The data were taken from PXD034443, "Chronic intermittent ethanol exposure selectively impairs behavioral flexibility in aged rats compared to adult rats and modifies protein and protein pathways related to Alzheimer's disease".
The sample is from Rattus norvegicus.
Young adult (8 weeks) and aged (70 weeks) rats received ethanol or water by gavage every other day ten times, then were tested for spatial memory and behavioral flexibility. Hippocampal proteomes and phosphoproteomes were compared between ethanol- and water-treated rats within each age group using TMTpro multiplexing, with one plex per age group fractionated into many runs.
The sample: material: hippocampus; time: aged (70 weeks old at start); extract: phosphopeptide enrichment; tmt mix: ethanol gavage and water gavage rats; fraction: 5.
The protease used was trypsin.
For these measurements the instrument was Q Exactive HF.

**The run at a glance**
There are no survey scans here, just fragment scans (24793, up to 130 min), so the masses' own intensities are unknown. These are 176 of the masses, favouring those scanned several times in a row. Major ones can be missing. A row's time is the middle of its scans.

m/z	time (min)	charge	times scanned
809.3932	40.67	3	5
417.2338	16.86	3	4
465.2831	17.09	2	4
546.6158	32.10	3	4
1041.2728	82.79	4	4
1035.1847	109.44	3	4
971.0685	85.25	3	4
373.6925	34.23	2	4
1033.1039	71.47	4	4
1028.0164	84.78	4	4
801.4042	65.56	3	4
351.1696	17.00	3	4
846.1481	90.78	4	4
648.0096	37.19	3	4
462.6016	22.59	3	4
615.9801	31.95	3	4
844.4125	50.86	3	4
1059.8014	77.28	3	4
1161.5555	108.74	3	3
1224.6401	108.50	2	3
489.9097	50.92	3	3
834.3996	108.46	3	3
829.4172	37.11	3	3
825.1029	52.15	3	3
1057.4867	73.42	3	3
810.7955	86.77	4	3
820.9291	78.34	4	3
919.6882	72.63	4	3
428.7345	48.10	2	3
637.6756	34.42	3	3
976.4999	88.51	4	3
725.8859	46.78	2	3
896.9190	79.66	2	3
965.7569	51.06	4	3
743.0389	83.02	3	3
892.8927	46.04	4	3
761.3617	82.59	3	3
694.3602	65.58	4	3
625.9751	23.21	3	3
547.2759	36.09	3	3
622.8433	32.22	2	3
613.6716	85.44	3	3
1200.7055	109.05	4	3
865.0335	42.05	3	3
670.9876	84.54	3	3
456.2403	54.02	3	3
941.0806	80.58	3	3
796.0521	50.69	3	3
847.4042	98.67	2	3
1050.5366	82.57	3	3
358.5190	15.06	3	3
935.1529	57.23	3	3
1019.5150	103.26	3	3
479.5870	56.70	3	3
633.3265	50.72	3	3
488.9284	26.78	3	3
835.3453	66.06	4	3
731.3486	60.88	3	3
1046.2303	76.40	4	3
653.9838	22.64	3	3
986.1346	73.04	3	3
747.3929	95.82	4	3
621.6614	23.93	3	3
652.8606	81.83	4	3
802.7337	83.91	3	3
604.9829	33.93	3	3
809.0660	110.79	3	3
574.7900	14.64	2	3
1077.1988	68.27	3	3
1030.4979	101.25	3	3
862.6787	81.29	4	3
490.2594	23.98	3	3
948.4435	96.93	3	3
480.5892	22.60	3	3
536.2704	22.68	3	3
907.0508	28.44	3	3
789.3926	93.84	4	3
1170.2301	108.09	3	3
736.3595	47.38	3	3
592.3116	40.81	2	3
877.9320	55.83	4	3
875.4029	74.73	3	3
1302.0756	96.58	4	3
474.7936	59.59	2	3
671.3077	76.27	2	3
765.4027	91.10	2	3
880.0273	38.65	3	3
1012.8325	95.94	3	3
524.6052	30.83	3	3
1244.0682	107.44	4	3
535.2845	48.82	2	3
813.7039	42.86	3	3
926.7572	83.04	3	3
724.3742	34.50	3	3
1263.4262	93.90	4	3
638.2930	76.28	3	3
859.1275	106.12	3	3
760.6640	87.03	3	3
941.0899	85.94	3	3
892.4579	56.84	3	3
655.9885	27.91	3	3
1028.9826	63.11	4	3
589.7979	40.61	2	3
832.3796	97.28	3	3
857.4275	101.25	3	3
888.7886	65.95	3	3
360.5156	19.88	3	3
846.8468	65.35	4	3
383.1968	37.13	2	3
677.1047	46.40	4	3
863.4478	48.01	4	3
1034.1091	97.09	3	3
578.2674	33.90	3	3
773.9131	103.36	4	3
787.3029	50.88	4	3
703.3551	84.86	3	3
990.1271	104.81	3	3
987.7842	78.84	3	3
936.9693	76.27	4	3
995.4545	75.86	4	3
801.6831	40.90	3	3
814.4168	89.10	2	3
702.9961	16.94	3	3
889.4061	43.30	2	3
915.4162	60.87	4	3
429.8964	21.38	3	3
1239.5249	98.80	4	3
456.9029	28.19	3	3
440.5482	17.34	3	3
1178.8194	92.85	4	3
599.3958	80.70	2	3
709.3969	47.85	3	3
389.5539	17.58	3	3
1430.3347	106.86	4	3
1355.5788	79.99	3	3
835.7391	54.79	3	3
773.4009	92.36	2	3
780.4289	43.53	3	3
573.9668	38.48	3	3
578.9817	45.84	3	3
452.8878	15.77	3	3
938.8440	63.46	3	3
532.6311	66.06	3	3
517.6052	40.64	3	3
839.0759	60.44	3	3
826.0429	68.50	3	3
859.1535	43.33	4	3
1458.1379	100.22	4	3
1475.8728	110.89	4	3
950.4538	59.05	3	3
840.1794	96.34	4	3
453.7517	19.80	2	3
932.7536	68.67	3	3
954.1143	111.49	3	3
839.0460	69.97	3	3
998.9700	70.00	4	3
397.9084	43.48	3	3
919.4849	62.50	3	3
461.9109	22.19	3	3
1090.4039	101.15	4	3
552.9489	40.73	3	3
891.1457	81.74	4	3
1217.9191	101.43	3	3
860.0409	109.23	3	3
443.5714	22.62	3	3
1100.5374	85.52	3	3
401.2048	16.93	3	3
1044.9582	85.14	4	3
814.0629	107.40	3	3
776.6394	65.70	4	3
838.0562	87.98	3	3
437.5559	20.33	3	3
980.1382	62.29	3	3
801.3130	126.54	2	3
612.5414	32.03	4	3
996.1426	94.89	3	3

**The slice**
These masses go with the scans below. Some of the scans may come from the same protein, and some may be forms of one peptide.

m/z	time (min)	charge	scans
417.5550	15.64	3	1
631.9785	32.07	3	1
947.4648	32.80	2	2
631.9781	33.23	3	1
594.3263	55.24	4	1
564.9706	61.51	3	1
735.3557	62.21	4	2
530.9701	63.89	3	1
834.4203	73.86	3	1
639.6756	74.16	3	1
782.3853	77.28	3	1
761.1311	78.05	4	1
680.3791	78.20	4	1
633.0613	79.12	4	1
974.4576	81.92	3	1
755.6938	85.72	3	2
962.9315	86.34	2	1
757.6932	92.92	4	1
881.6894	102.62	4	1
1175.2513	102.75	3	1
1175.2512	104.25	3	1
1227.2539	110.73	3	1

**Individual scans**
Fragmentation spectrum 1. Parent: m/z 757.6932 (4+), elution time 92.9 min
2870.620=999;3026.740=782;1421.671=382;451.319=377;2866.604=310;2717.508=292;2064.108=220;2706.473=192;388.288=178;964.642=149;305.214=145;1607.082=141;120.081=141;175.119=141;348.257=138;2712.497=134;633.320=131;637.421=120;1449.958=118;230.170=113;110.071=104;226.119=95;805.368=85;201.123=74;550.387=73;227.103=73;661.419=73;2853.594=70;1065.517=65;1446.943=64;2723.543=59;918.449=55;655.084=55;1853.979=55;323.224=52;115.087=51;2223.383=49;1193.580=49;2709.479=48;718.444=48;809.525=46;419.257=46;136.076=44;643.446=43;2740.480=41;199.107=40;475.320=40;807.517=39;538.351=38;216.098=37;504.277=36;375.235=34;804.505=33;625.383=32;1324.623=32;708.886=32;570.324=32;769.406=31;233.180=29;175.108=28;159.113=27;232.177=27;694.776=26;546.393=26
Fragment assignments:
m/z 175.119: y1+
m/z 375.235: y3+
m/z 504.277: y4+
m/z 633.320: y5+
m/z 805.368: y7+
m/z 918.449: y8+
m/z 1065.517: y9+
m/z 1193.580: y10+
m/z 1324.623: y11+
m/z 1421.671: y12+
m/z 1853.979: y13+
m/z 2064.108: y15+
m/z 419.257: b1+
m/z 964.642: b3+
m/z 1607.082: b6+
m/z 655.084: b9+++
m/z 2223.383: b11+
m/z 643.446: int LK[TMTpro]P
m/z 120.081: immonium F
m/z 305.214: intact tag
Suggested sequence: [TMTpro]-NLK[TMTpro]PIK[TMTpro]PMQFLGDEETVR
Estimated confidence: 99%
Alternative assignments: nothing close

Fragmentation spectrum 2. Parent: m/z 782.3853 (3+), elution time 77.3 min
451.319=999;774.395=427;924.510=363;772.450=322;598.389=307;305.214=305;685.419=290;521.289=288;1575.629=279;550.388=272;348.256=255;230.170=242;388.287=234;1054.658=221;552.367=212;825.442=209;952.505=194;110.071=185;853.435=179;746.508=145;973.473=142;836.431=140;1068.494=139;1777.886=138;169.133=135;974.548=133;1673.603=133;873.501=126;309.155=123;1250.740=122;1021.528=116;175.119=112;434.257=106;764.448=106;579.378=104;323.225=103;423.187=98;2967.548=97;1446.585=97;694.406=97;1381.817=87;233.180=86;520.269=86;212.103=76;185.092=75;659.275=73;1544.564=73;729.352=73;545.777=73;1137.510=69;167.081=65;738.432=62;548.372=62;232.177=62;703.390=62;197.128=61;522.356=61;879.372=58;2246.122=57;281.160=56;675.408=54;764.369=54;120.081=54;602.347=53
Fragment assignments:
m/z 451.319: y1+
m/z 598.389: y2+
m/z 685.419: y3+
m/z 772.450: y4+
m/z 873.501: y5+
m/z 974.548: y6+
m/z 434.257: b1+
m/z 521.289: b2+
m/z 1068.494: b7+
m/z 774.395: b5-H3PO4+
m/z 1137.510: b8-H2O+
m/z 423.187: int TSSF
m/z 120.081: immonium F
m/z 305.214: intact tag
Suggested sequence: [TMTpro]-ESPSS[Phospho]PVSSETTSSFK[TMTpro]
Estimated confidence: 70%
Alternative assignments: [TMTpro]-ESPS[Phospho]SPVSSETTSSFK[TMTpro], probability 30%
Same sequence; the site is what is uncertain.

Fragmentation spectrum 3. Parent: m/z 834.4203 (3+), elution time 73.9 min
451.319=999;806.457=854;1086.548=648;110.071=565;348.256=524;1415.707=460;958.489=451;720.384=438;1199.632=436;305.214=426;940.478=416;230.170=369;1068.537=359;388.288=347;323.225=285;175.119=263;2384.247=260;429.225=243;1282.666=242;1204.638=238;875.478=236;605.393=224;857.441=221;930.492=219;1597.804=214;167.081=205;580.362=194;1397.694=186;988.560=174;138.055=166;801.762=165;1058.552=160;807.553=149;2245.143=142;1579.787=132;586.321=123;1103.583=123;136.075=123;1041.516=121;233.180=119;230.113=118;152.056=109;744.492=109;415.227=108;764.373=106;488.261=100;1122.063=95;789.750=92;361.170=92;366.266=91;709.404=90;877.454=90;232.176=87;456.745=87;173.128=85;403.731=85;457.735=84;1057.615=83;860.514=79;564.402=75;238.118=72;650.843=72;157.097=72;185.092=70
Fragment assignments:
m/z 451.319: y1+
m/z 580.362: y2+
m/z 709.404: y3+
m/z 806.457: y4+
m/z 403.731: y4++
m/z 720.384: b5+
m/z 857.441: b6+
m/z 429.225: b6++
m/z 958.489: b7+
m/z 1086.548: b8+
m/z 1199.632: b9+
m/z 650.843: b10++
m/z 1415.707: b11+
m/z 875.478: y5-H3PO4+
m/z 988.560: y6-H3PO4+
m/z 1103.583: y7-H3PO4+
m/z 1204.638: y8-H3PO4+
m/z 940.478: b7-H2O+
m/z 1068.537: b8-H2O+
m/z 1282.666: b10-H2O+
m/z 1397.694: b11-H2O+
m/z 1597.804: b13-H3PO4+
m/z 930.492: a7+
m/z 1058.552: a8+
m/z 801.762: precursor-H3PO4+++
m/z 230.113: int TQ
m/z 110.071: immonium H
m/z 305.214: intact tag
Suggested sequence: [TMTpro]-VSGGDHTQLTDLS[Phospho]PEEK[TMTpro]
Estimated confidence: 95%
Alternative assignments: nothing close

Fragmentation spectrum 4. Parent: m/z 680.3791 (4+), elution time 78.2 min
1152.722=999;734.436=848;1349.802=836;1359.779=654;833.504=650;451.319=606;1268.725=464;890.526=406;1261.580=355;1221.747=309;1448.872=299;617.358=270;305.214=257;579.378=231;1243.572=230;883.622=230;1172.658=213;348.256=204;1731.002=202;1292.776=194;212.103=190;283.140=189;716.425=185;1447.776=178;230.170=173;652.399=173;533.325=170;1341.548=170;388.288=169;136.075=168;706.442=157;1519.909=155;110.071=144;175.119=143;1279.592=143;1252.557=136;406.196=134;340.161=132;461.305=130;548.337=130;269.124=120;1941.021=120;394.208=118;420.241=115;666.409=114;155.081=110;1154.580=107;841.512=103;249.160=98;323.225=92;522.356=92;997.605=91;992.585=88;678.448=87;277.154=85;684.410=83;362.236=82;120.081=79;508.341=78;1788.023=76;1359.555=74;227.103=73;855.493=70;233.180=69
Fragment assignments:
m/z 451.319: y1+
m/z 883.622: y2+
m/z 1152.722: y5+
m/z 1447.776: y8+
m/z 362.236: b1+
m/z 461.305: b2+
m/z 548.337: b3+
m/z 734.436: b5+
m/z 833.504: b6+
m/z 890.526: b7+
m/z 1172.658: b10+
m/z 1221.747: y6-H3PO4+
m/z 1292.776: y7-H3PO4+
m/z 1349.802: y8-H3PO4+
m/z 1448.872: y9-H3PO4+
m/z 1519.909: y10-H3PO4+
m/z 1731.002: y12-H3PO4+
m/z 1788.023: y13-H3PO4+
m/z 617.358: b4-H2O+
m/z 716.425: b5-H2O+
m/z 706.442: a5+
m/z 155.081: int GP
m/z 212.103: int PN
m/z 269.124: int GPN
m/z 283.140: int PNA
m/z 340.161: int GPNA
m/z 305.214: intact tag
Suggested sequence: [TMTpro]-GVSSVVGPNAVGAS[Phospho]PGDK[TMTpro]K[TMTpro]
Estimated confidence: 99%
Alternative assignments: nothing close

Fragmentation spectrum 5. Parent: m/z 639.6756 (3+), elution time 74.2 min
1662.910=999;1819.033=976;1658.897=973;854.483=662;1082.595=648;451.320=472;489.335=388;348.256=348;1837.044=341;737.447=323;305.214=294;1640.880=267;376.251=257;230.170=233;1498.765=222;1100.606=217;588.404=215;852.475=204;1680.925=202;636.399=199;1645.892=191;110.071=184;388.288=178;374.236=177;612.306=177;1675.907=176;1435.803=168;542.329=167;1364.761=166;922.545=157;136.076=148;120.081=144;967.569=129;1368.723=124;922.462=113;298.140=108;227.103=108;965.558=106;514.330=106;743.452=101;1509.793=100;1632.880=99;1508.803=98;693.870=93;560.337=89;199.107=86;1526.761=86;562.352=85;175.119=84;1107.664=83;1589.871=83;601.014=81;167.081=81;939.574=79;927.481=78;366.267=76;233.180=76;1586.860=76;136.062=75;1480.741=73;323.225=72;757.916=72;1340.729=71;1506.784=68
Fragment assignments:
m/z 451.320: y1+
m/z 636.399: y3+
m/z 737.447: y4+
m/z 852.475: y5+
m/z 965.558: y6+
m/z 562.352: y2-NH3+
m/z 854.483: b4-H3PO4+
m/z 967.569: b5-H3PO4+
m/z 1082.595: b6-H3PO4+
m/z 1368.723: b9-H3PO4+
m/z 743.452: a3+
m/z 120.081: immonium F
m/z 136.076: immonium Y
m/z 305.214: intact tag
Suggested sequence: [TMTpro]-RFYT[Phospho]IDTGQK[TMTpro]
Estimated confidence: 99%
Alternative assignments: nothing close

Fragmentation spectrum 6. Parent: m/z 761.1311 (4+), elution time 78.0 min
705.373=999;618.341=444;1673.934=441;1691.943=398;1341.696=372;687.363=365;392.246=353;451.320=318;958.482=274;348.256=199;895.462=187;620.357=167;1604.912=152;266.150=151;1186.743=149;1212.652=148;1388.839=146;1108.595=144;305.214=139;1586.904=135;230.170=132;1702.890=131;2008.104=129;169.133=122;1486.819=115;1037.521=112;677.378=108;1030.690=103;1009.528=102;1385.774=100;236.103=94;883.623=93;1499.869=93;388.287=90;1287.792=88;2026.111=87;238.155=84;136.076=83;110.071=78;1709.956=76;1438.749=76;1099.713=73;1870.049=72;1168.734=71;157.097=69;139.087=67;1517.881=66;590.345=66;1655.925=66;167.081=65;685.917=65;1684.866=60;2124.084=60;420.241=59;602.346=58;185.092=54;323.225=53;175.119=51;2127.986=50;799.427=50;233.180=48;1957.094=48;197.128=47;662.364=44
Fragment assignments:
m/z 451.320: y1+
m/z 883.623: y2+
m/z 1030.690: y3+
m/z 1385.774: y6+
m/z 1486.819: y7+
m/z 1702.890: y9+
m/z 895.462: y10++
m/z 392.246: b1+
m/z 618.341: b3+
m/z 705.373: b4+
m/z 1099.713: y4-H3PO4+
m/z 1186.743: y5-H3PO4+
m/z 1287.792: y6-H3PO4+
m/z 1388.839: y7-H3PO4+
m/z 1517.881: y8-H3PO4+
m/z 799.427: y8-H2O++
m/z 1604.912: y9-H3PO4+
m/z 1684.866: y9-H2O+
m/z 1691.943: y10-H3PO4+
m/z 687.363: b4-H2O+
m/z 958.482: b7-H3PO4+
m/z 590.345: a3+
m/z 677.378: a4+
m/z 157.097: int SP-CO
m/z 167.081: int SP-H2O
m/z 169.133: int PV-CO
m/z 185.092: int SP
m/z 197.128: int PV
m/z 305.214: intact tag
Suggested sequence: [TMTpro]-SPESPSS[Phospho]PVSSETTSS[Phospho]FK[TMTpro]K[TMTpro]
Estimated confidence: 65%
Alternative assignments: [TMTpro]-SPESPS[Phospho]SPVSSETTSS[Phospho]FK[TMTpro]K[TMTpro], probability 15%; [TMTpro]-SPESPSS[Phospho]PVSSETTS[Phospho]SFK[TMTpro]K[TMTpro], probability 10%
Same sequence; the site is what is uncertain.

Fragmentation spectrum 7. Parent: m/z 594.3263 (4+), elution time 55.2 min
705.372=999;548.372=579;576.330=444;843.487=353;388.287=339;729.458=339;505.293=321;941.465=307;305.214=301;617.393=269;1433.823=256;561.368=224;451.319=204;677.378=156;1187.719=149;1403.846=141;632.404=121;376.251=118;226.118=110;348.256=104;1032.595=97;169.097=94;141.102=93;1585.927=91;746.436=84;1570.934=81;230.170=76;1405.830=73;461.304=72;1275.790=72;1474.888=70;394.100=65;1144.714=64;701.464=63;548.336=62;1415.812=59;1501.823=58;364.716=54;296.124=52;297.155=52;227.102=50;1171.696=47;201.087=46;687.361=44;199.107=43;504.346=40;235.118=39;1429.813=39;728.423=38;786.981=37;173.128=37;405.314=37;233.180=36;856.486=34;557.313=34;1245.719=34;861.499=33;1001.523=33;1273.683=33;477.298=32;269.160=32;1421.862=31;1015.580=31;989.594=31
Fragment assignments:
m/z 451.319: y1+
m/z 548.372: y2+
m/z 941.465: y5+
m/z 1501.823: y8+
m/z 557.313: y10+++
m/z 376.251: b1+
m/z 505.293: b2+
m/z 576.330: b3+
m/z 705.372: b4+
m/z 1001.523: b8+
m/z 1433.823: b9+
m/z 617.393: y3-H3PO4+
m/z 746.436: y4-H3PO4+
m/z 843.487: y5-H3PO4+
m/z 1275.790: y6-H3PO4+
m/z 1403.846: y8-H3PO4+
m/z 1474.888: y9-H3PO4+
m/z 687.361: b4-H2O+
m/z 1415.812: b9-H2O+
m/z 348.256: a1+
m/z 477.298: a2+
m/z 548.336: a3+
m/z 677.378: a4+
m/z 1405.830: a9+
m/z 141.102: int PA-CO
m/z 169.097: int PA
m/z 199.107: int EP-CO
m/z 201.087: int EA
m/z 226.118: int PAG
m/z 227.102: int EP
m/z 297.155: int PAGA
m/z 394.100: int PES[Phospho]
m/z 504.346: int AK[TMTpro]
m/z 561.368: int GAK[TMTpro]
m/z 632.404: int AGAK[TMTpro]
m/z 729.458: int PAGAK[TMTpro]
m/z 305.214: intact tag
Suggested sequence: [TMTpro]-AEAEPAGAK[TMTpro]PES[Phospho]PK[TMTpro]
Estimated confidence: 99%
Alternative assignments: nothing close

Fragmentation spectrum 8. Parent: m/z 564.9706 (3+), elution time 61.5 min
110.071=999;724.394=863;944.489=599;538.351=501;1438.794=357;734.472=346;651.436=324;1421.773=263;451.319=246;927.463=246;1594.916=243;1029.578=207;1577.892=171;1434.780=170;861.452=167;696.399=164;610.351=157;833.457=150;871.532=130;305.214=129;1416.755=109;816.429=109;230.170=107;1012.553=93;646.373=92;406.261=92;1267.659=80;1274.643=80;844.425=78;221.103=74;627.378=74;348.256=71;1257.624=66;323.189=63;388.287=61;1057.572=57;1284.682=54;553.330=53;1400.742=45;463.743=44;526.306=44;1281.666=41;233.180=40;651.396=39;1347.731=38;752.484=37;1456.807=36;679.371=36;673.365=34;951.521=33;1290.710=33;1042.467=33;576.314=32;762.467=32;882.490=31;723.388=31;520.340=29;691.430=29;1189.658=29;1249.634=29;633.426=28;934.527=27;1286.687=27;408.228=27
Fragment assignments:
m/z 451.319: y1+
m/z 538.351: y2+
m/z 651.436: y3+
m/z 406.261: b1+
m/z 553.330: b2+
m/z 610.351: b3+
m/z 724.394: b4+
m/z 861.452: b5+
m/z 1042.467: b6+
m/z 520.340: y2-H2O+
m/z 633.426: y3-H2O+
m/z 734.472: y4-H3PO4+
m/z 871.532: y5-H3PO4+
m/z 1189.658: y8-H3PO4+
m/z 844.425: b5-NH3+
m/z 944.489: b6-H3PO4+
m/z 1057.572: b7-H3PO4+
m/z 696.399: a4+
m/z 833.457: a5+
m/z 110.071: immonium H
m/z 305.214: intact tag
Suggested sequence: [TMTpro]-TFGNHT[Phospho]LSK[TMTpro]
Estimated confidence: 99%
Alternative assignments: nothing close

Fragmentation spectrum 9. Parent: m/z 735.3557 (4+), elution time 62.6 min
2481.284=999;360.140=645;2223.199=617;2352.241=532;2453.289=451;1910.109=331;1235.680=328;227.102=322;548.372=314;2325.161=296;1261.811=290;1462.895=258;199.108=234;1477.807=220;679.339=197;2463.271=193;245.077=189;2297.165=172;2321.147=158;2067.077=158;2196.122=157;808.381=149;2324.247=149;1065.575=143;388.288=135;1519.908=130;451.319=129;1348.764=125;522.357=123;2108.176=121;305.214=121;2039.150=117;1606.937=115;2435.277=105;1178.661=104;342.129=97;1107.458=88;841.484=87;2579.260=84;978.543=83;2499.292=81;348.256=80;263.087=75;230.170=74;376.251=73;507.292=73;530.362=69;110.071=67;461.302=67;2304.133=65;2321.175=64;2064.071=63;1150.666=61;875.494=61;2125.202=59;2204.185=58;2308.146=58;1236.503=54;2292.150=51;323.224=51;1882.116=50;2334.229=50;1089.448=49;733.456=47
Fragment assignments:
m/z 263.087: y2+
m/z 360.140: y3+
m/z 841.484: b5+
m/z 978.543: b6+
m/z 1065.575: b7+
m/z 1178.661: b8+
m/z 1235.680: b9+
m/z 1348.764: b10+
m/z 1477.807: b11+
m/z 1910.109: b12+
m/z 2039.150: b13+
m/z 2321.175: b15+
m/z 2579.260: b17+
m/z 245.077: y2-H2O+
m/z 342.129: y3-H2O+
m/z 2108.176: b14-H3PO4+
m/z 2223.199: b15-H3PO4+
m/z 2304.133: b15-NH3+
m/z 2352.241: b16-H3PO4+
m/z 2481.284: b17-H3PO4+
m/z 1150.666: a8+
m/z 1882.116: a12+
m/z 199.108: int PE-CO
m/z 227.102: int PE
m/z 110.071: immonium H
m/z 305.214: intact tag
Suggested sequence: [TMTpro]-RPGPEHSLGLEK[TMTpro]ES[Phospho]DEEPED
Estimated confidence: 99%
Alternative assignments: nothing close

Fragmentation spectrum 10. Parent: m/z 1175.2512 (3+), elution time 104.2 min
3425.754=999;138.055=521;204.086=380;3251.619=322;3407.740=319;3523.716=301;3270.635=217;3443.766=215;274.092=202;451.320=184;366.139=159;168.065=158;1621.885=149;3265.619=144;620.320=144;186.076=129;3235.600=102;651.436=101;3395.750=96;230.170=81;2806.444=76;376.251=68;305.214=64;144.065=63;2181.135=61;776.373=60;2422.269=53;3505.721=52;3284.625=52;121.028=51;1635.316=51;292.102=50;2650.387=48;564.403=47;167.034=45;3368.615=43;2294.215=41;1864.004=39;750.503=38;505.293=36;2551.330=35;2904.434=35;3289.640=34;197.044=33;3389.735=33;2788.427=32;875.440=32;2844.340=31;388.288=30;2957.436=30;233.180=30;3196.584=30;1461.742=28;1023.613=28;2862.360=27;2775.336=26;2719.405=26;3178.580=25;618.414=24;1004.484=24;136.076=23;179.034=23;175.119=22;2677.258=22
Fragment assignments:
m/z 451.320: y1+
m/z 564.403: y2+
m/z 651.436: y3+
m/z 750.503: y4+
m/z 1023.613: y6+
m/z 1621.885: y11+
m/z 1864.004: y13+
m/z 2181.135: y16+
m/z 2294.215: y17+
m/z 2422.269: y18+
m/z 2551.330: y19+
m/z 2650.387: y20+
m/z 2904.434: y22+
m/z 376.251: b1+
m/z 505.293: b2+
m/z 620.320: b3+
m/z 2719.405: y21-H3PO4+
m/z 2806.444: y22-H3PO4+
m/z 776.373: b5-H3PO4+
m/z 875.440: b6-H3PO4+
m/z 1004.484: b7-H3PO4+
m/z 2775.336: b22-H3PO4+
m/z 2862.360: b23-H3PO4+
m/z 3523.716: precursor+
m/z 305.214: intact tag
Suggested sequence: [TMTpro]-AEDSS[Phospho]VEQLSTEIEPSREESWVSIK[TMTpro]
Estimated confidence: 65%
Alternative assignments: [TMTpro]-AEDS[Phospho]SVEQLSTEIEPSREESWVSIK[TMTpro], probability 35%
Same sequence; the site is what is uncertain.

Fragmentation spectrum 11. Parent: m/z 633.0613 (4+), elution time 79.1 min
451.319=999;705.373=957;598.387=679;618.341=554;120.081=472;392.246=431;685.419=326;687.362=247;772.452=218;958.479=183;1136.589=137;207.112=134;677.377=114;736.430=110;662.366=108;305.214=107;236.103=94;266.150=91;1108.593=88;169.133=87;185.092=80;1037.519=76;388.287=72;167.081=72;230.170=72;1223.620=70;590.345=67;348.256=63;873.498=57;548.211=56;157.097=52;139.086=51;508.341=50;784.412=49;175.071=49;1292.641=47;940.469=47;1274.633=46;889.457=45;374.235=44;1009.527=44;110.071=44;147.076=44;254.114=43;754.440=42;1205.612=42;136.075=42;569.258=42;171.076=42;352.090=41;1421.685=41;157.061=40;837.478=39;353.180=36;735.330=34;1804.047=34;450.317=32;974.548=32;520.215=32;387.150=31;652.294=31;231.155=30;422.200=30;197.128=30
Fragment assignments:
m/z 451.319: y1+
m/z 598.387: y2+
m/z 685.419: y3+
m/z 772.452: y4+
m/z 873.498: y5+
m/z 974.548: y6+
m/z 392.246: b1+
m/z 618.341: b3+
m/z 705.373: b4+
m/z 889.457: b6+
m/z 754.440: y4-H2O+
m/z 687.362: b4-H2O+
m/z 784.412: b5-H2O+
m/z 958.479: b7-H3PO4+
m/z 590.345: a3+
m/z 677.377: a4+
m/z 147.076: int SS-CO
m/z 157.061: int SS-H2O
m/z 157.097: int SP-CO
m/z 167.081: int SP-H2O
m/z 169.133: int PV-CO
m/z 175.071: int SS
m/z 185.092: int SP
m/z 197.128: int PV
m/z 352.090: int PSS[Phospho]
m/z 548.211: int PSS[Phospho]PV
m/z 120.081: immonium F
m/z 305.214: intact tag
Suggested sequence: [TMTpro]-SPESPSS[Phospho]PVSSETTSSFK[TMTpro]
Estimated confidence: 85%
Alternative assignments: [TMTpro]-SPESPSSPVS[Phospho]SETTSSFK[TMTpro], probability 5%
Same sequence; the site is what is uncertain.

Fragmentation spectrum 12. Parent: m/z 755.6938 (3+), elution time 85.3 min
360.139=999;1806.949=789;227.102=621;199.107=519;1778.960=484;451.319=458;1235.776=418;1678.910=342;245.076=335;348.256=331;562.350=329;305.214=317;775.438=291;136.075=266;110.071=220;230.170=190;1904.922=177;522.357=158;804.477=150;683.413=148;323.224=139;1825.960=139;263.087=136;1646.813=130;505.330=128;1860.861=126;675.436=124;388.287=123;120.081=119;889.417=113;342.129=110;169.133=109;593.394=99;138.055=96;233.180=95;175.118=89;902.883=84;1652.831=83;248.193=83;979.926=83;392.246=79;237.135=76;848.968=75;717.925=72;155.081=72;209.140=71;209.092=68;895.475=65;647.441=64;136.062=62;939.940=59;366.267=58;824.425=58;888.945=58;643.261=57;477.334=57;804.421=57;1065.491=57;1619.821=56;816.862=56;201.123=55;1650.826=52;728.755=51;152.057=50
Against scan 9, this peptide measures about 673.33 Da lighter. Recurring here: that scan's y2+ and y3+. Moved by the same mass: that scan's b7+ to 392.246 (b1+ here), b8+ to 505.330 (b2+ here), b9+ to 562.350 (b3+ here), b10+ to 675.436 (b4+ here), b11+ to 804.477 (b5+ here).
Fragment assignments:
m/z 263.087: y2+
m/z 360.139: y3+
m/z 392.246: b1+
m/z 505.330: b2+
m/z 562.350: b3+
m/z 675.436: b4+
m/z 804.477: b5+
m/z 683.413: b7++
m/z 824.425: b9++
m/z 888.945: b10++
m/z 245.076: y2-H2O+
m/z 342.129: y3-H2O+
m/z 717.925: b8-H3PO4++
m/z 775.438: b9-H3PO4++
m/z 1678.910: b10-H3PO4+
m/z 477.334: a2+
m/z 647.441: a4+
m/z 305.214: intact tag
Suggested sequence: [TMTpro]-SLGLEK[TMTpro]ES[Phospho]DEEPED
Estimated confidence: 99%
Alternative assignments: nothing close

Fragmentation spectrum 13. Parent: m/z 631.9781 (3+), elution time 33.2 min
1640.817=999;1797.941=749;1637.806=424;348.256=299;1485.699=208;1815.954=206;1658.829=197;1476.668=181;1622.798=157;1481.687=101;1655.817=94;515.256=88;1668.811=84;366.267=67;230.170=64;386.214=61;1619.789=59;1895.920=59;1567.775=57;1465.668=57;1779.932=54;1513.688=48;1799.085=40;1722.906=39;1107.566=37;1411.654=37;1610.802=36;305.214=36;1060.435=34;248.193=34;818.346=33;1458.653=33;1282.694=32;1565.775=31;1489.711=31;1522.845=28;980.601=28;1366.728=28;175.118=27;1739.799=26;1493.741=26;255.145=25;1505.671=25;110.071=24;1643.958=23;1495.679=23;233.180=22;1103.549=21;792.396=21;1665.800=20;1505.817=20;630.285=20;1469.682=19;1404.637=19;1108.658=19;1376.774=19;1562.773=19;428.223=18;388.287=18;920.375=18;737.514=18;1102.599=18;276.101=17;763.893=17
Fragment assignments:
m/z 175.118: y1+
m/z 386.214: y4+
m/z 515.256: y5+
m/z 630.285: y6+
m/z 737.514: b1+
m/z 255.145: y2-NH3+
m/z 305.214: intact tag
Suggested sequence: [TMTpro]-K[TMTpro]ASSS[Phospho]DDEGGPR
Estimated confidence: 40%
Alternative assignments: [TMTpro]-K[TMTpro]ASS[Phospho]SDDEGGPR, probability 25%; [TMTpro]-K[TMTpro]AS[Phospho]SSDDEGGPR, probability 25%
Same sequence; the site is what is uncertain.

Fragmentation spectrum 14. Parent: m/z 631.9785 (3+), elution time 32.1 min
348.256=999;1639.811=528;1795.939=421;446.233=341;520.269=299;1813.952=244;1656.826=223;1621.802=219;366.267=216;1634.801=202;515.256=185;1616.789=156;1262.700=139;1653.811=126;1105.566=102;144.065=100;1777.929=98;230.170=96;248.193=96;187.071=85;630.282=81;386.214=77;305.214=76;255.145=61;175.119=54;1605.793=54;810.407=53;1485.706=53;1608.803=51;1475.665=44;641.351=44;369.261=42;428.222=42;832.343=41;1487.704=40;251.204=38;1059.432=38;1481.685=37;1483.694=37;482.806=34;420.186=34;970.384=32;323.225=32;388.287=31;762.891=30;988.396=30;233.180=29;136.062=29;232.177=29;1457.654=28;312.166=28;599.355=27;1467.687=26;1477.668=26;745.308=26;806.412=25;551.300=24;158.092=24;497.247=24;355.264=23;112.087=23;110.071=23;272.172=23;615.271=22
Fragment assignments:
m/z 175.119: y1+
m/z 272.172: y2+
m/z 386.214: y4+
m/z 515.256: y5+
m/z 630.282: y6+
m/z 745.308: y7+
m/z 832.343: y8+
m/z 369.261: b1++
m/z 158.092: y1-NH3+
m/z 255.145: y2-NH3+
m/z 312.166: y3-NH3+
m/z 497.247: y5-H2O+
m/z 988.396: y10-H3PO4+
m/z 1059.432: y11-H3PO4+
m/z 482.806: b4-H3PO4++
m/z 641.351: b7-H3PO4++
m/z 762.891: b10-H3PO4++
m/z 112.087: immonium R-NH3
m/z 305.214: intact tag
Suggested sequence: [TMTpro]-K[TMTpro]ASS[Phospho]SDDEGGPR
Estimated confidence: 70%
Alternative assignments: [TMTpro]-K[TMTpro]AS[Phospho]SSDDEGGPR, probability 30%
Same sequence; the site is what is uncertain.

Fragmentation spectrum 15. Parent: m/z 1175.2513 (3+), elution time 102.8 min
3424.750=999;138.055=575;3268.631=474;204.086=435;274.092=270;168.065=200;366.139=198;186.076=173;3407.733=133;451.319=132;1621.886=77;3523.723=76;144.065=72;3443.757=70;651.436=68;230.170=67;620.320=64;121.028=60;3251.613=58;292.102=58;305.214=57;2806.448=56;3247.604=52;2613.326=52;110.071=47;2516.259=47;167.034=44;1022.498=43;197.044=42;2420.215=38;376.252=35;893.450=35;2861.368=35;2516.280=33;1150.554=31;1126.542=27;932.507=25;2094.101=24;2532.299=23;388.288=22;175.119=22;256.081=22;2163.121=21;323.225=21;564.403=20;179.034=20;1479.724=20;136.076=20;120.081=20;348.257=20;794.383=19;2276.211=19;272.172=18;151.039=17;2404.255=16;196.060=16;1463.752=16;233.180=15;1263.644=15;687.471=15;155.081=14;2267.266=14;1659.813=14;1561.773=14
Fragment assignments:
m/z 451.319: y1+
m/z 564.403: y2+
m/z 651.436: y3+
m/z 1621.886: y11+
m/z 932.507: y13++
m/z 2094.101: y15+
m/z 376.252: b1+
m/z 620.320: b3+
m/z 794.383: b5+
m/z 893.450: b6+
m/z 1022.498: b7+
m/z 1150.554: b8+
m/z 1263.644: b9+
m/z 2163.121: y16-H3PO4+
m/z 2276.211: y17-H3PO4+
m/z 2404.255: y18-H3PO4+
m/z 2806.448: y22-H3PO4+
m/z 348.257: a1+
m/z 3523.723: precursor+
m/z 305.214: intact tag
Suggested sequence: [TMTpro]-AEDSSVEQLS[Phospho]TEIEPSREESWVSIK[TMTpro]
Estimated confidence: 85%
Alternative assignments: [TMTpro]-AEDSSVEQLST[Phospho]EIEPSREESWVSIK[TMTpro], probability 5%
Same sequence; the site is what is uncertain.

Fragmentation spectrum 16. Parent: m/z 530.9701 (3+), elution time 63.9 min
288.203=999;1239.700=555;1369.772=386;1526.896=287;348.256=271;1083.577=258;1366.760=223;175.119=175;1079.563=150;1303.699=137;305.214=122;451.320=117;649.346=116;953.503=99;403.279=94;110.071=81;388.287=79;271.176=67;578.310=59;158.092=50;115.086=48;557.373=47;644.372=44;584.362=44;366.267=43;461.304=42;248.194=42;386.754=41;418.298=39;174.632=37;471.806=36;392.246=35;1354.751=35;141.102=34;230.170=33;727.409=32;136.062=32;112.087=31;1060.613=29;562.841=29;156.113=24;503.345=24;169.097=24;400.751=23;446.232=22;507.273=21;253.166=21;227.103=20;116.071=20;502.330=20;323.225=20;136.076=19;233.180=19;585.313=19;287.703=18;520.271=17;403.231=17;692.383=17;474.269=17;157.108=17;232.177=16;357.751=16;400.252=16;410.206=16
Fragment assignments:
m/z 175.119: y1+
m/z 288.203: y2+
m/z 403.231: y3+
m/z 644.372: y5+
m/z 418.298: b1+
m/z 287.703: b2++
m/z 400.751: b4++
m/z 474.269: b5++
m/z 1060.613: b6+
m/z 1303.699: b8+
m/z 157.108: y1-H2O+
m/z 158.092: y1-NH3+
m/z 271.176: y2-NH3+
m/z 727.409: y6-CH4SO+
m/z 953.503: y8-CH4SO+
m/z 557.373: b2-NH3+
m/z 1239.700: b8-CH4SO+
m/z 112.087: immonium R-NH3
m/z 305.214: intact tag
Suggested sequence: [TMTpro]-LRPEM[Oxidation]LQDLR
Estimated confidence: 99%
Alternative assignments: nothing close

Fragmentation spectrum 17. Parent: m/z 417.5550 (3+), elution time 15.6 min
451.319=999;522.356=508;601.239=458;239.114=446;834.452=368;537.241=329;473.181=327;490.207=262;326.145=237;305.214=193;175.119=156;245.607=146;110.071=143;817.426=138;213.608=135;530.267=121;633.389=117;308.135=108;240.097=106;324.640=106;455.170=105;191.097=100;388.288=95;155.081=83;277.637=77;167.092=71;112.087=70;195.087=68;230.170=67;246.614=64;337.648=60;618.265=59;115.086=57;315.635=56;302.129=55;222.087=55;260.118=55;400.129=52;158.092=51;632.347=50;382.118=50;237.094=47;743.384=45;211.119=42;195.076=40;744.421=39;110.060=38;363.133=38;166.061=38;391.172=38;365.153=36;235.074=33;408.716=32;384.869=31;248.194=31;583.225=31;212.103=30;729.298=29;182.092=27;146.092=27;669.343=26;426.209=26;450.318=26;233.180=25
Fragment assignments:
m/z 451.319: y1+
m/z 522.356: y2+
m/z 239.114: b2+
m/z 326.145: b3+
m/z 473.181: b4+
m/z 237.094: b4++
m/z 601.239: b5+
m/z 729.298: b6+
m/z 365.153: b6++
m/z 633.389: y3-NH3+
m/z 308.135: b3-H2O+
m/z 455.170: b4-H2O+
m/z 537.241: b5-CH4SO+
m/z 583.225: b5-H2O+
m/z 211.119: a2+
m/z 235.074: int SM[Oxidation]
m/z 363.133: int SM[Oxidation]Q
m/z 110.071: immonium H
m/z 305.214: intact tag
Suggested sequence: THSM[Oxidation]QQAK[TMTpro]
Estimated confidence: 99%
Alternative assignments: nothing close

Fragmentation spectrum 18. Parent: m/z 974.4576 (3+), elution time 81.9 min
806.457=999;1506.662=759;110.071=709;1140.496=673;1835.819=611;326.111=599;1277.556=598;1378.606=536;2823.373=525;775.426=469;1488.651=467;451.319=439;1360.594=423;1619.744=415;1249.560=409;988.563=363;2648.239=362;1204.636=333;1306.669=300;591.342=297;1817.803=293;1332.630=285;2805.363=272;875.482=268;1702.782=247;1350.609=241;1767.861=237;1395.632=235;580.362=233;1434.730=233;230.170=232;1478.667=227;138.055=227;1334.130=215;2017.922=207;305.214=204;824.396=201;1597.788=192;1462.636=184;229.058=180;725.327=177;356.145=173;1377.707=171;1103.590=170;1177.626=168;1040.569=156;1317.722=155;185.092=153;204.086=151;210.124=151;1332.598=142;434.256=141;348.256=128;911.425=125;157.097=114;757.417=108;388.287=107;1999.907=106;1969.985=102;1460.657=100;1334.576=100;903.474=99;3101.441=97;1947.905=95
Relative to scan 3, this peptide measures about 420.11 Da heavier. Shared peaks include that scan's y1+, y2+ and y4+. Shifted by that mass: scan 3's b5+ to 1140.496 (b8+ here), b6+ to 1277.556 (b9+ here), b7+ to 1378.606 (b10+ here), b8+ to 1506.662 (b11+ here), b9+ to 1619.744 (b12+ here).
Fragment assignments:
m/z 451.319: y1+
m/z 580.362: y2+
m/z 806.457: y4+
m/z 434.256: b1+
m/z 725.327: b3+
m/z 824.396: b4+
m/z 911.425: b5+
m/z 1140.496: b8+
m/z 1277.556: b9+
m/z 1378.606: b10+
m/z 1506.662: b11+
m/z 1619.744: b12+
m/z 1835.819: b14+
m/z 875.482: y5-H3PO4+
m/z 988.563: y6-H3PO4+
m/z 1103.590: y7-H3PO4+
m/z 1204.636: y8-H3PO4+
m/z 1317.722: y9-H3PO4+
m/z 1360.594: b10-H2O+
m/z 1488.651: b11-H2O+
m/z 1702.782: b13-H2O+
m/z 1817.803: b14-H2O+
m/z 2017.922: b16-H3PO4+
m/z 1249.560: a9+
m/z 1350.609: a10+
m/z 1478.667: a11+
m/z 356.145: int PEE
m/z 110.071: immonium H
m/z 305.214: intact tag
Suggested sequence: [TMTpro]-EMC[Carbamidomethyl]VSGGDHTQLTDLS[Phospho]PEEK[TMTpro]
Estimated confidence: 99%
Alternative assignments: nothing close

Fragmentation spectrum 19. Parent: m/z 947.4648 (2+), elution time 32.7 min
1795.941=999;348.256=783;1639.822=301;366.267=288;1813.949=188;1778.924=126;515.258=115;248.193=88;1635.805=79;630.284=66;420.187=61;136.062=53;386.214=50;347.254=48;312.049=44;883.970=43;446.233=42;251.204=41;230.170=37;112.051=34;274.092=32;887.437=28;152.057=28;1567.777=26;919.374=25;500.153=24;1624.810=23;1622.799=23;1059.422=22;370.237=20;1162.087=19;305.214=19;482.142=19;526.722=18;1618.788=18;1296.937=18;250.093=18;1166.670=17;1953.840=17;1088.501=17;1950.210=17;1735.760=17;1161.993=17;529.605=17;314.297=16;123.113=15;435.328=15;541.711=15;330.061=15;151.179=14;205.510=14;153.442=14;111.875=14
Fragment assignments:
m/z 386.214: y4+
m/z 515.258: y5+
m/z 630.284: y6+
m/z 919.374: y9+
m/z 1059.422: y11-H3PO4+
m/z 1166.670: b6-H3PO4+
m/z 305.214: intact tag
Suggested sequence: [TMTpro]-K[TMTpro]AS[Phospho]SSDDEGGPR
Estimated confidence: 85%
Alternative assignments: nothing close

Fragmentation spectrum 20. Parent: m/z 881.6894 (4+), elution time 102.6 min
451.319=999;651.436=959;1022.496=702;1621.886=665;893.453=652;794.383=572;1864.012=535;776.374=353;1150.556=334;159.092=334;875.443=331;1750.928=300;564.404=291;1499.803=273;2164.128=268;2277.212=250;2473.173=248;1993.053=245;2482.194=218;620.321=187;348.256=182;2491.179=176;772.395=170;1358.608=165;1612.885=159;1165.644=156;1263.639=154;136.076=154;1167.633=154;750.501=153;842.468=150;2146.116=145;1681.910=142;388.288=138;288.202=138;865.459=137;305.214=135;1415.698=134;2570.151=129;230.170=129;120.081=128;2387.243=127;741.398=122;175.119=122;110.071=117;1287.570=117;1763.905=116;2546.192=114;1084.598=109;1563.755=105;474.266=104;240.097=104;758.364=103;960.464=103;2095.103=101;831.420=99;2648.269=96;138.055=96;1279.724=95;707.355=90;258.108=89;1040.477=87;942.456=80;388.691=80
The same neutral mass as scan 15, in a different charge state and at about the same time. Shared peaks include that scan's b6+, b7+, b8+, b9+, y1+, y2+, y3+ and y11+.
Fragment assignments:
m/z 451.319: y1+
m/z 564.404: y2+
m/z 651.436: y3+
m/z 750.501: y4+
m/z 1621.886: y11+
m/z 1750.928: y12+
m/z 1864.012: y13+
m/z 1993.053: y14+
m/z 620.321: b3+
m/z 707.355: b4+
m/z 794.383: b5+
m/z 893.453: b6+
m/z 1022.496: b7+
m/z 1150.556: b8+
m/z 1263.639: b9+
m/z 776.374: b5-H2O+
m/z 875.443: b6-H2O+
m/z 2570.151: b20-H2O+
m/z 348.256: a1+
m/z 865.459: a6+
m/z 240.097: int EQ-H2O
m/z 258.108: int EQ
m/z 159.092: immonium W
m/z 305.214: intact tag
Suggested sequence: [TMTpro]-AEDSSVEQLS[Phospho]TEIEPSREESWVSIK[TMTpro]
Estimated confidence: 55%
Alternative assignments: [TMTpro]-AEDSSVEQLST[Phospho]EIEPSREESWVSIK[TMTpro], probability 40%
Same sequence; the site is what is uncertain.

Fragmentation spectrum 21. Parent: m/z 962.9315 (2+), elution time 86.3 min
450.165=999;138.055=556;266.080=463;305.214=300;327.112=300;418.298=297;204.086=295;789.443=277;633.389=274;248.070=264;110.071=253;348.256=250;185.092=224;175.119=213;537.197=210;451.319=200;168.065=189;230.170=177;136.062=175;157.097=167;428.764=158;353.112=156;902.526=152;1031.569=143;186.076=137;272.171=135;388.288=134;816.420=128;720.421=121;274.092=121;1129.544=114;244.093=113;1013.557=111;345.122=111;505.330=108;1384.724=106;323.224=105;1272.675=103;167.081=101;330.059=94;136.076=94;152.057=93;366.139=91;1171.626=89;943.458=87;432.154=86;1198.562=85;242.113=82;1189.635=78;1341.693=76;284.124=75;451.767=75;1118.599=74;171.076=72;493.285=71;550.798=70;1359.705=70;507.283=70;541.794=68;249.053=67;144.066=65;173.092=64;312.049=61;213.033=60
Fragment assignments:
m/z 266.080: y2+
m/z 353.112: y3+
m/z 450.165: y4+
m/z 537.197: y5+
m/z 418.298: b1+
m/z 505.330: b2+
m/z 633.389: b3+
m/z 720.421: b4+
m/z 1129.544: b7+
m/z 248.070: y2-H2O+
m/z 432.154: y4-H2O+
m/z 789.443: b5-H3PO4+
m/z 902.526: b6-H3PO4+
m/z 1031.569: b7-H3PO4+
m/z 1118.599: b8-H3PO4+
m/z 1198.562: b8-H2O+
m/z 1189.635: b9-H3PO4+
m/z 327.112: int PSC[Carbamidomethyl]-H2O
m/z 345.122: int PSC[Carbamidomethyl]
m/z 305.214: intact tag
Suggested sequence: [TMTpro]-LSQSS[Phospho]LESATSPSC[Carbamidomethyl]S
Estimated confidence: 95%
Alternative assignments: nothing close

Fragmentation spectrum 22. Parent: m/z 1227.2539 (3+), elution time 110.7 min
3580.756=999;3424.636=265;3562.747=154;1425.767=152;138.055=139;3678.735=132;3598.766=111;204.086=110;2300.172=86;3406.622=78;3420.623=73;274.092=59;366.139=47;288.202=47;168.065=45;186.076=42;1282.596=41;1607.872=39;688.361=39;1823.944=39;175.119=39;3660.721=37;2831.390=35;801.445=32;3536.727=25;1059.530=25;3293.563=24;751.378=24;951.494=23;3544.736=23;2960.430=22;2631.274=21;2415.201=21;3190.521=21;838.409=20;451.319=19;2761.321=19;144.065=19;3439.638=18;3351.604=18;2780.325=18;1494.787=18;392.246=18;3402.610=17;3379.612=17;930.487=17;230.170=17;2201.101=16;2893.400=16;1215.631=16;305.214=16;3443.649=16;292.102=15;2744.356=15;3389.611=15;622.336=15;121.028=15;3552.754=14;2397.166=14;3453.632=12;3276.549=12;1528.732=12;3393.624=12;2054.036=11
Fragment assignments:
m/z 175.119: y1+
m/z 288.202: y2+
m/z 688.361: y6+
m/z 801.445: y7+
m/z 930.487: y8+
m/z 1059.530: y9+
m/z 1215.631: y10+
m/z 1425.767: y12+
m/z 392.246: b1+
m/z 622.336: b3+
m/z 751.378: b4+
m/z 838.409: b5+
m/z 951.494: b6+
m/z 1282.596: b9+
m/z 1528.732: b11+
m/z 1494.787: y13-H3PO4+
m/z 1607.872: y14-H3PO4+
m/z 1823.944: y16-H3PO4+
m/z 2054.036: y18-H3PO4+
m/z 2201.101: y19-H3PO4+
m/z 2300.172: y20-H3PO4+
m/z 2415.201: y21-H3PO4+
m/z 2631.274: y23-H3PO4+
m/z 2744.356: y24-H3PO4+
m/z 2831.390: y25-H3PO4+
m/z 2960.430: y26-H3PO4+
m/z 3190.521: y28-H3PO4+
m/z 305.214: intact tag
Suggested sequence: [TMTpro]-STEESLSEDVFTESELS[Phospho]PIREELPSSELR
Estimated confidence: 98%
Alternative assignments: nothing close

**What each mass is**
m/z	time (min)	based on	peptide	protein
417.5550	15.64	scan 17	THSM[Oxidation]QQAK[TMTpro]	Oxr1
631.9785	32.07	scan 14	[TMTpro]-K[TMTpro]ASS[Phospho]SDDEGGPR (site uncertain)	Akap12
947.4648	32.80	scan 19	[TMTpro]-K[TMTpro]AS[Phospho]SSDDEGGPR	Akap12
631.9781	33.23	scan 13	[TMTpro]-K[TMTpro]ASSS[Phospho]DDEGGPR (site uncertain)	Akap12
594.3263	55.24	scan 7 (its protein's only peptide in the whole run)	[TMTpro]-AEAEPAGAK[TMTpro]PES[Phospho]PK[TMTpro]	Cul9 (rests on one peptide)
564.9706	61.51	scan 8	[TMTpro]-TFGNHT[Phospho]LSK[TMTpro]	Oxr1
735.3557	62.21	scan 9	[TMTpro]-RPGPEHSLGLEK[TMTpro]ES[Phospho]DEEPED	Dis3l2
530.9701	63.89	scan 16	[TMTpro]-LRPEM[Oxidation]LQDLR	Hpca
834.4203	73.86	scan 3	[TMTpro]-VSGGDHTQLTDLS[Phospho]PEEK[TMTpro]	Akap12
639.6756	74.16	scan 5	[TMTpro]-RFYT[Phospho]IDTGQK[TMTpro]	Oxr1
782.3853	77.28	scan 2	[TMTpro]-ESPSS[Phospho]PVSSETTSSFK[TMTpro] (site uncertain)	Akap12
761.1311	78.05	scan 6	[TMTpro]-SPESPSS[Phospho]PVSSETTSS[Phospho]FK[TMTpro]K[TMTpro] (site uncertain)	Akap12
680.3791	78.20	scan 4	[TMTpro]-GVSSVVGPNAVGAS[Phospho]PGDK[TMTpro]K[TMTpro]	Dis3l2
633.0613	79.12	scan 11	[TMTpro]-SPESPSS[Phospho]PVSSETTSSFK[TMTpro] (site uncertain)	Akap12
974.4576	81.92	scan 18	[TMTpro]-EMC[Carbamidomethyl]VSGGDHTQLTDLS[Phospho]PEEK[TMTpro]	Akap12
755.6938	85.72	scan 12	[TMTpro]-SLGLEK[TMTpro]ES[Phospho]DEEPED	Dis3l2
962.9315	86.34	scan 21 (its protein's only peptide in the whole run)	[TMTpro]-LSQSS[Phospho]LESATSPSC[Carbamidomethyl]S	Rims3 (rests on one peptide)
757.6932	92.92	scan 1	[TMTpro]-NLK[TMTpro]PIK[TMTpro]PMQFLGDEETVR	Pgam1
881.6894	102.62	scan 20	[TMTpro]-AEDSSVEQLS[Phospho]TEIEPSREESWVSIK[TMTpro] (site uncertain)	Akap12
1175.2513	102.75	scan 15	[TMTpro]-AEDSSVEQLS[Phospho]TEIEPSREESWVSIK[TMTpro] (site uncertain)	Akap12
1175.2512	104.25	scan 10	[TMTpro]-AEDSS[Phospho]VEQLSTEIEPSREESWVSIK[TMTpro] (site uncertain)	Akap12
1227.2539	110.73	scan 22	[TMTpro]-STEESLSEDVFTESELS[Phospho]PIREELPSSELR	Oxr1

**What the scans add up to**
- Scans 2, 3, 6, 10, 11, 13, 14, 15, 18, 19 and 20: 7 peptides of A-kinase anchor protein 12 (Akap12, Q5QD51). These scans cover residues 268-286, 454-473, 681-692 and 767-791 of its 1687 residues.
- Scans 4, 9 and 12: 3 peptides of DIS3-like exonuclease 2 (Dis3l2, A0A0G2K6W6). These scans cover residues 18-36 and 871-890 of its 890 residues.
- Scans 5, 8, 17 and 22: 4 peptides of Oxidation resistance protein 1 (Oxr1, A0A0G2K7Y2). These scans cover residues 69-78, 330-358, 508-515 and 850-858 of its 873 residues.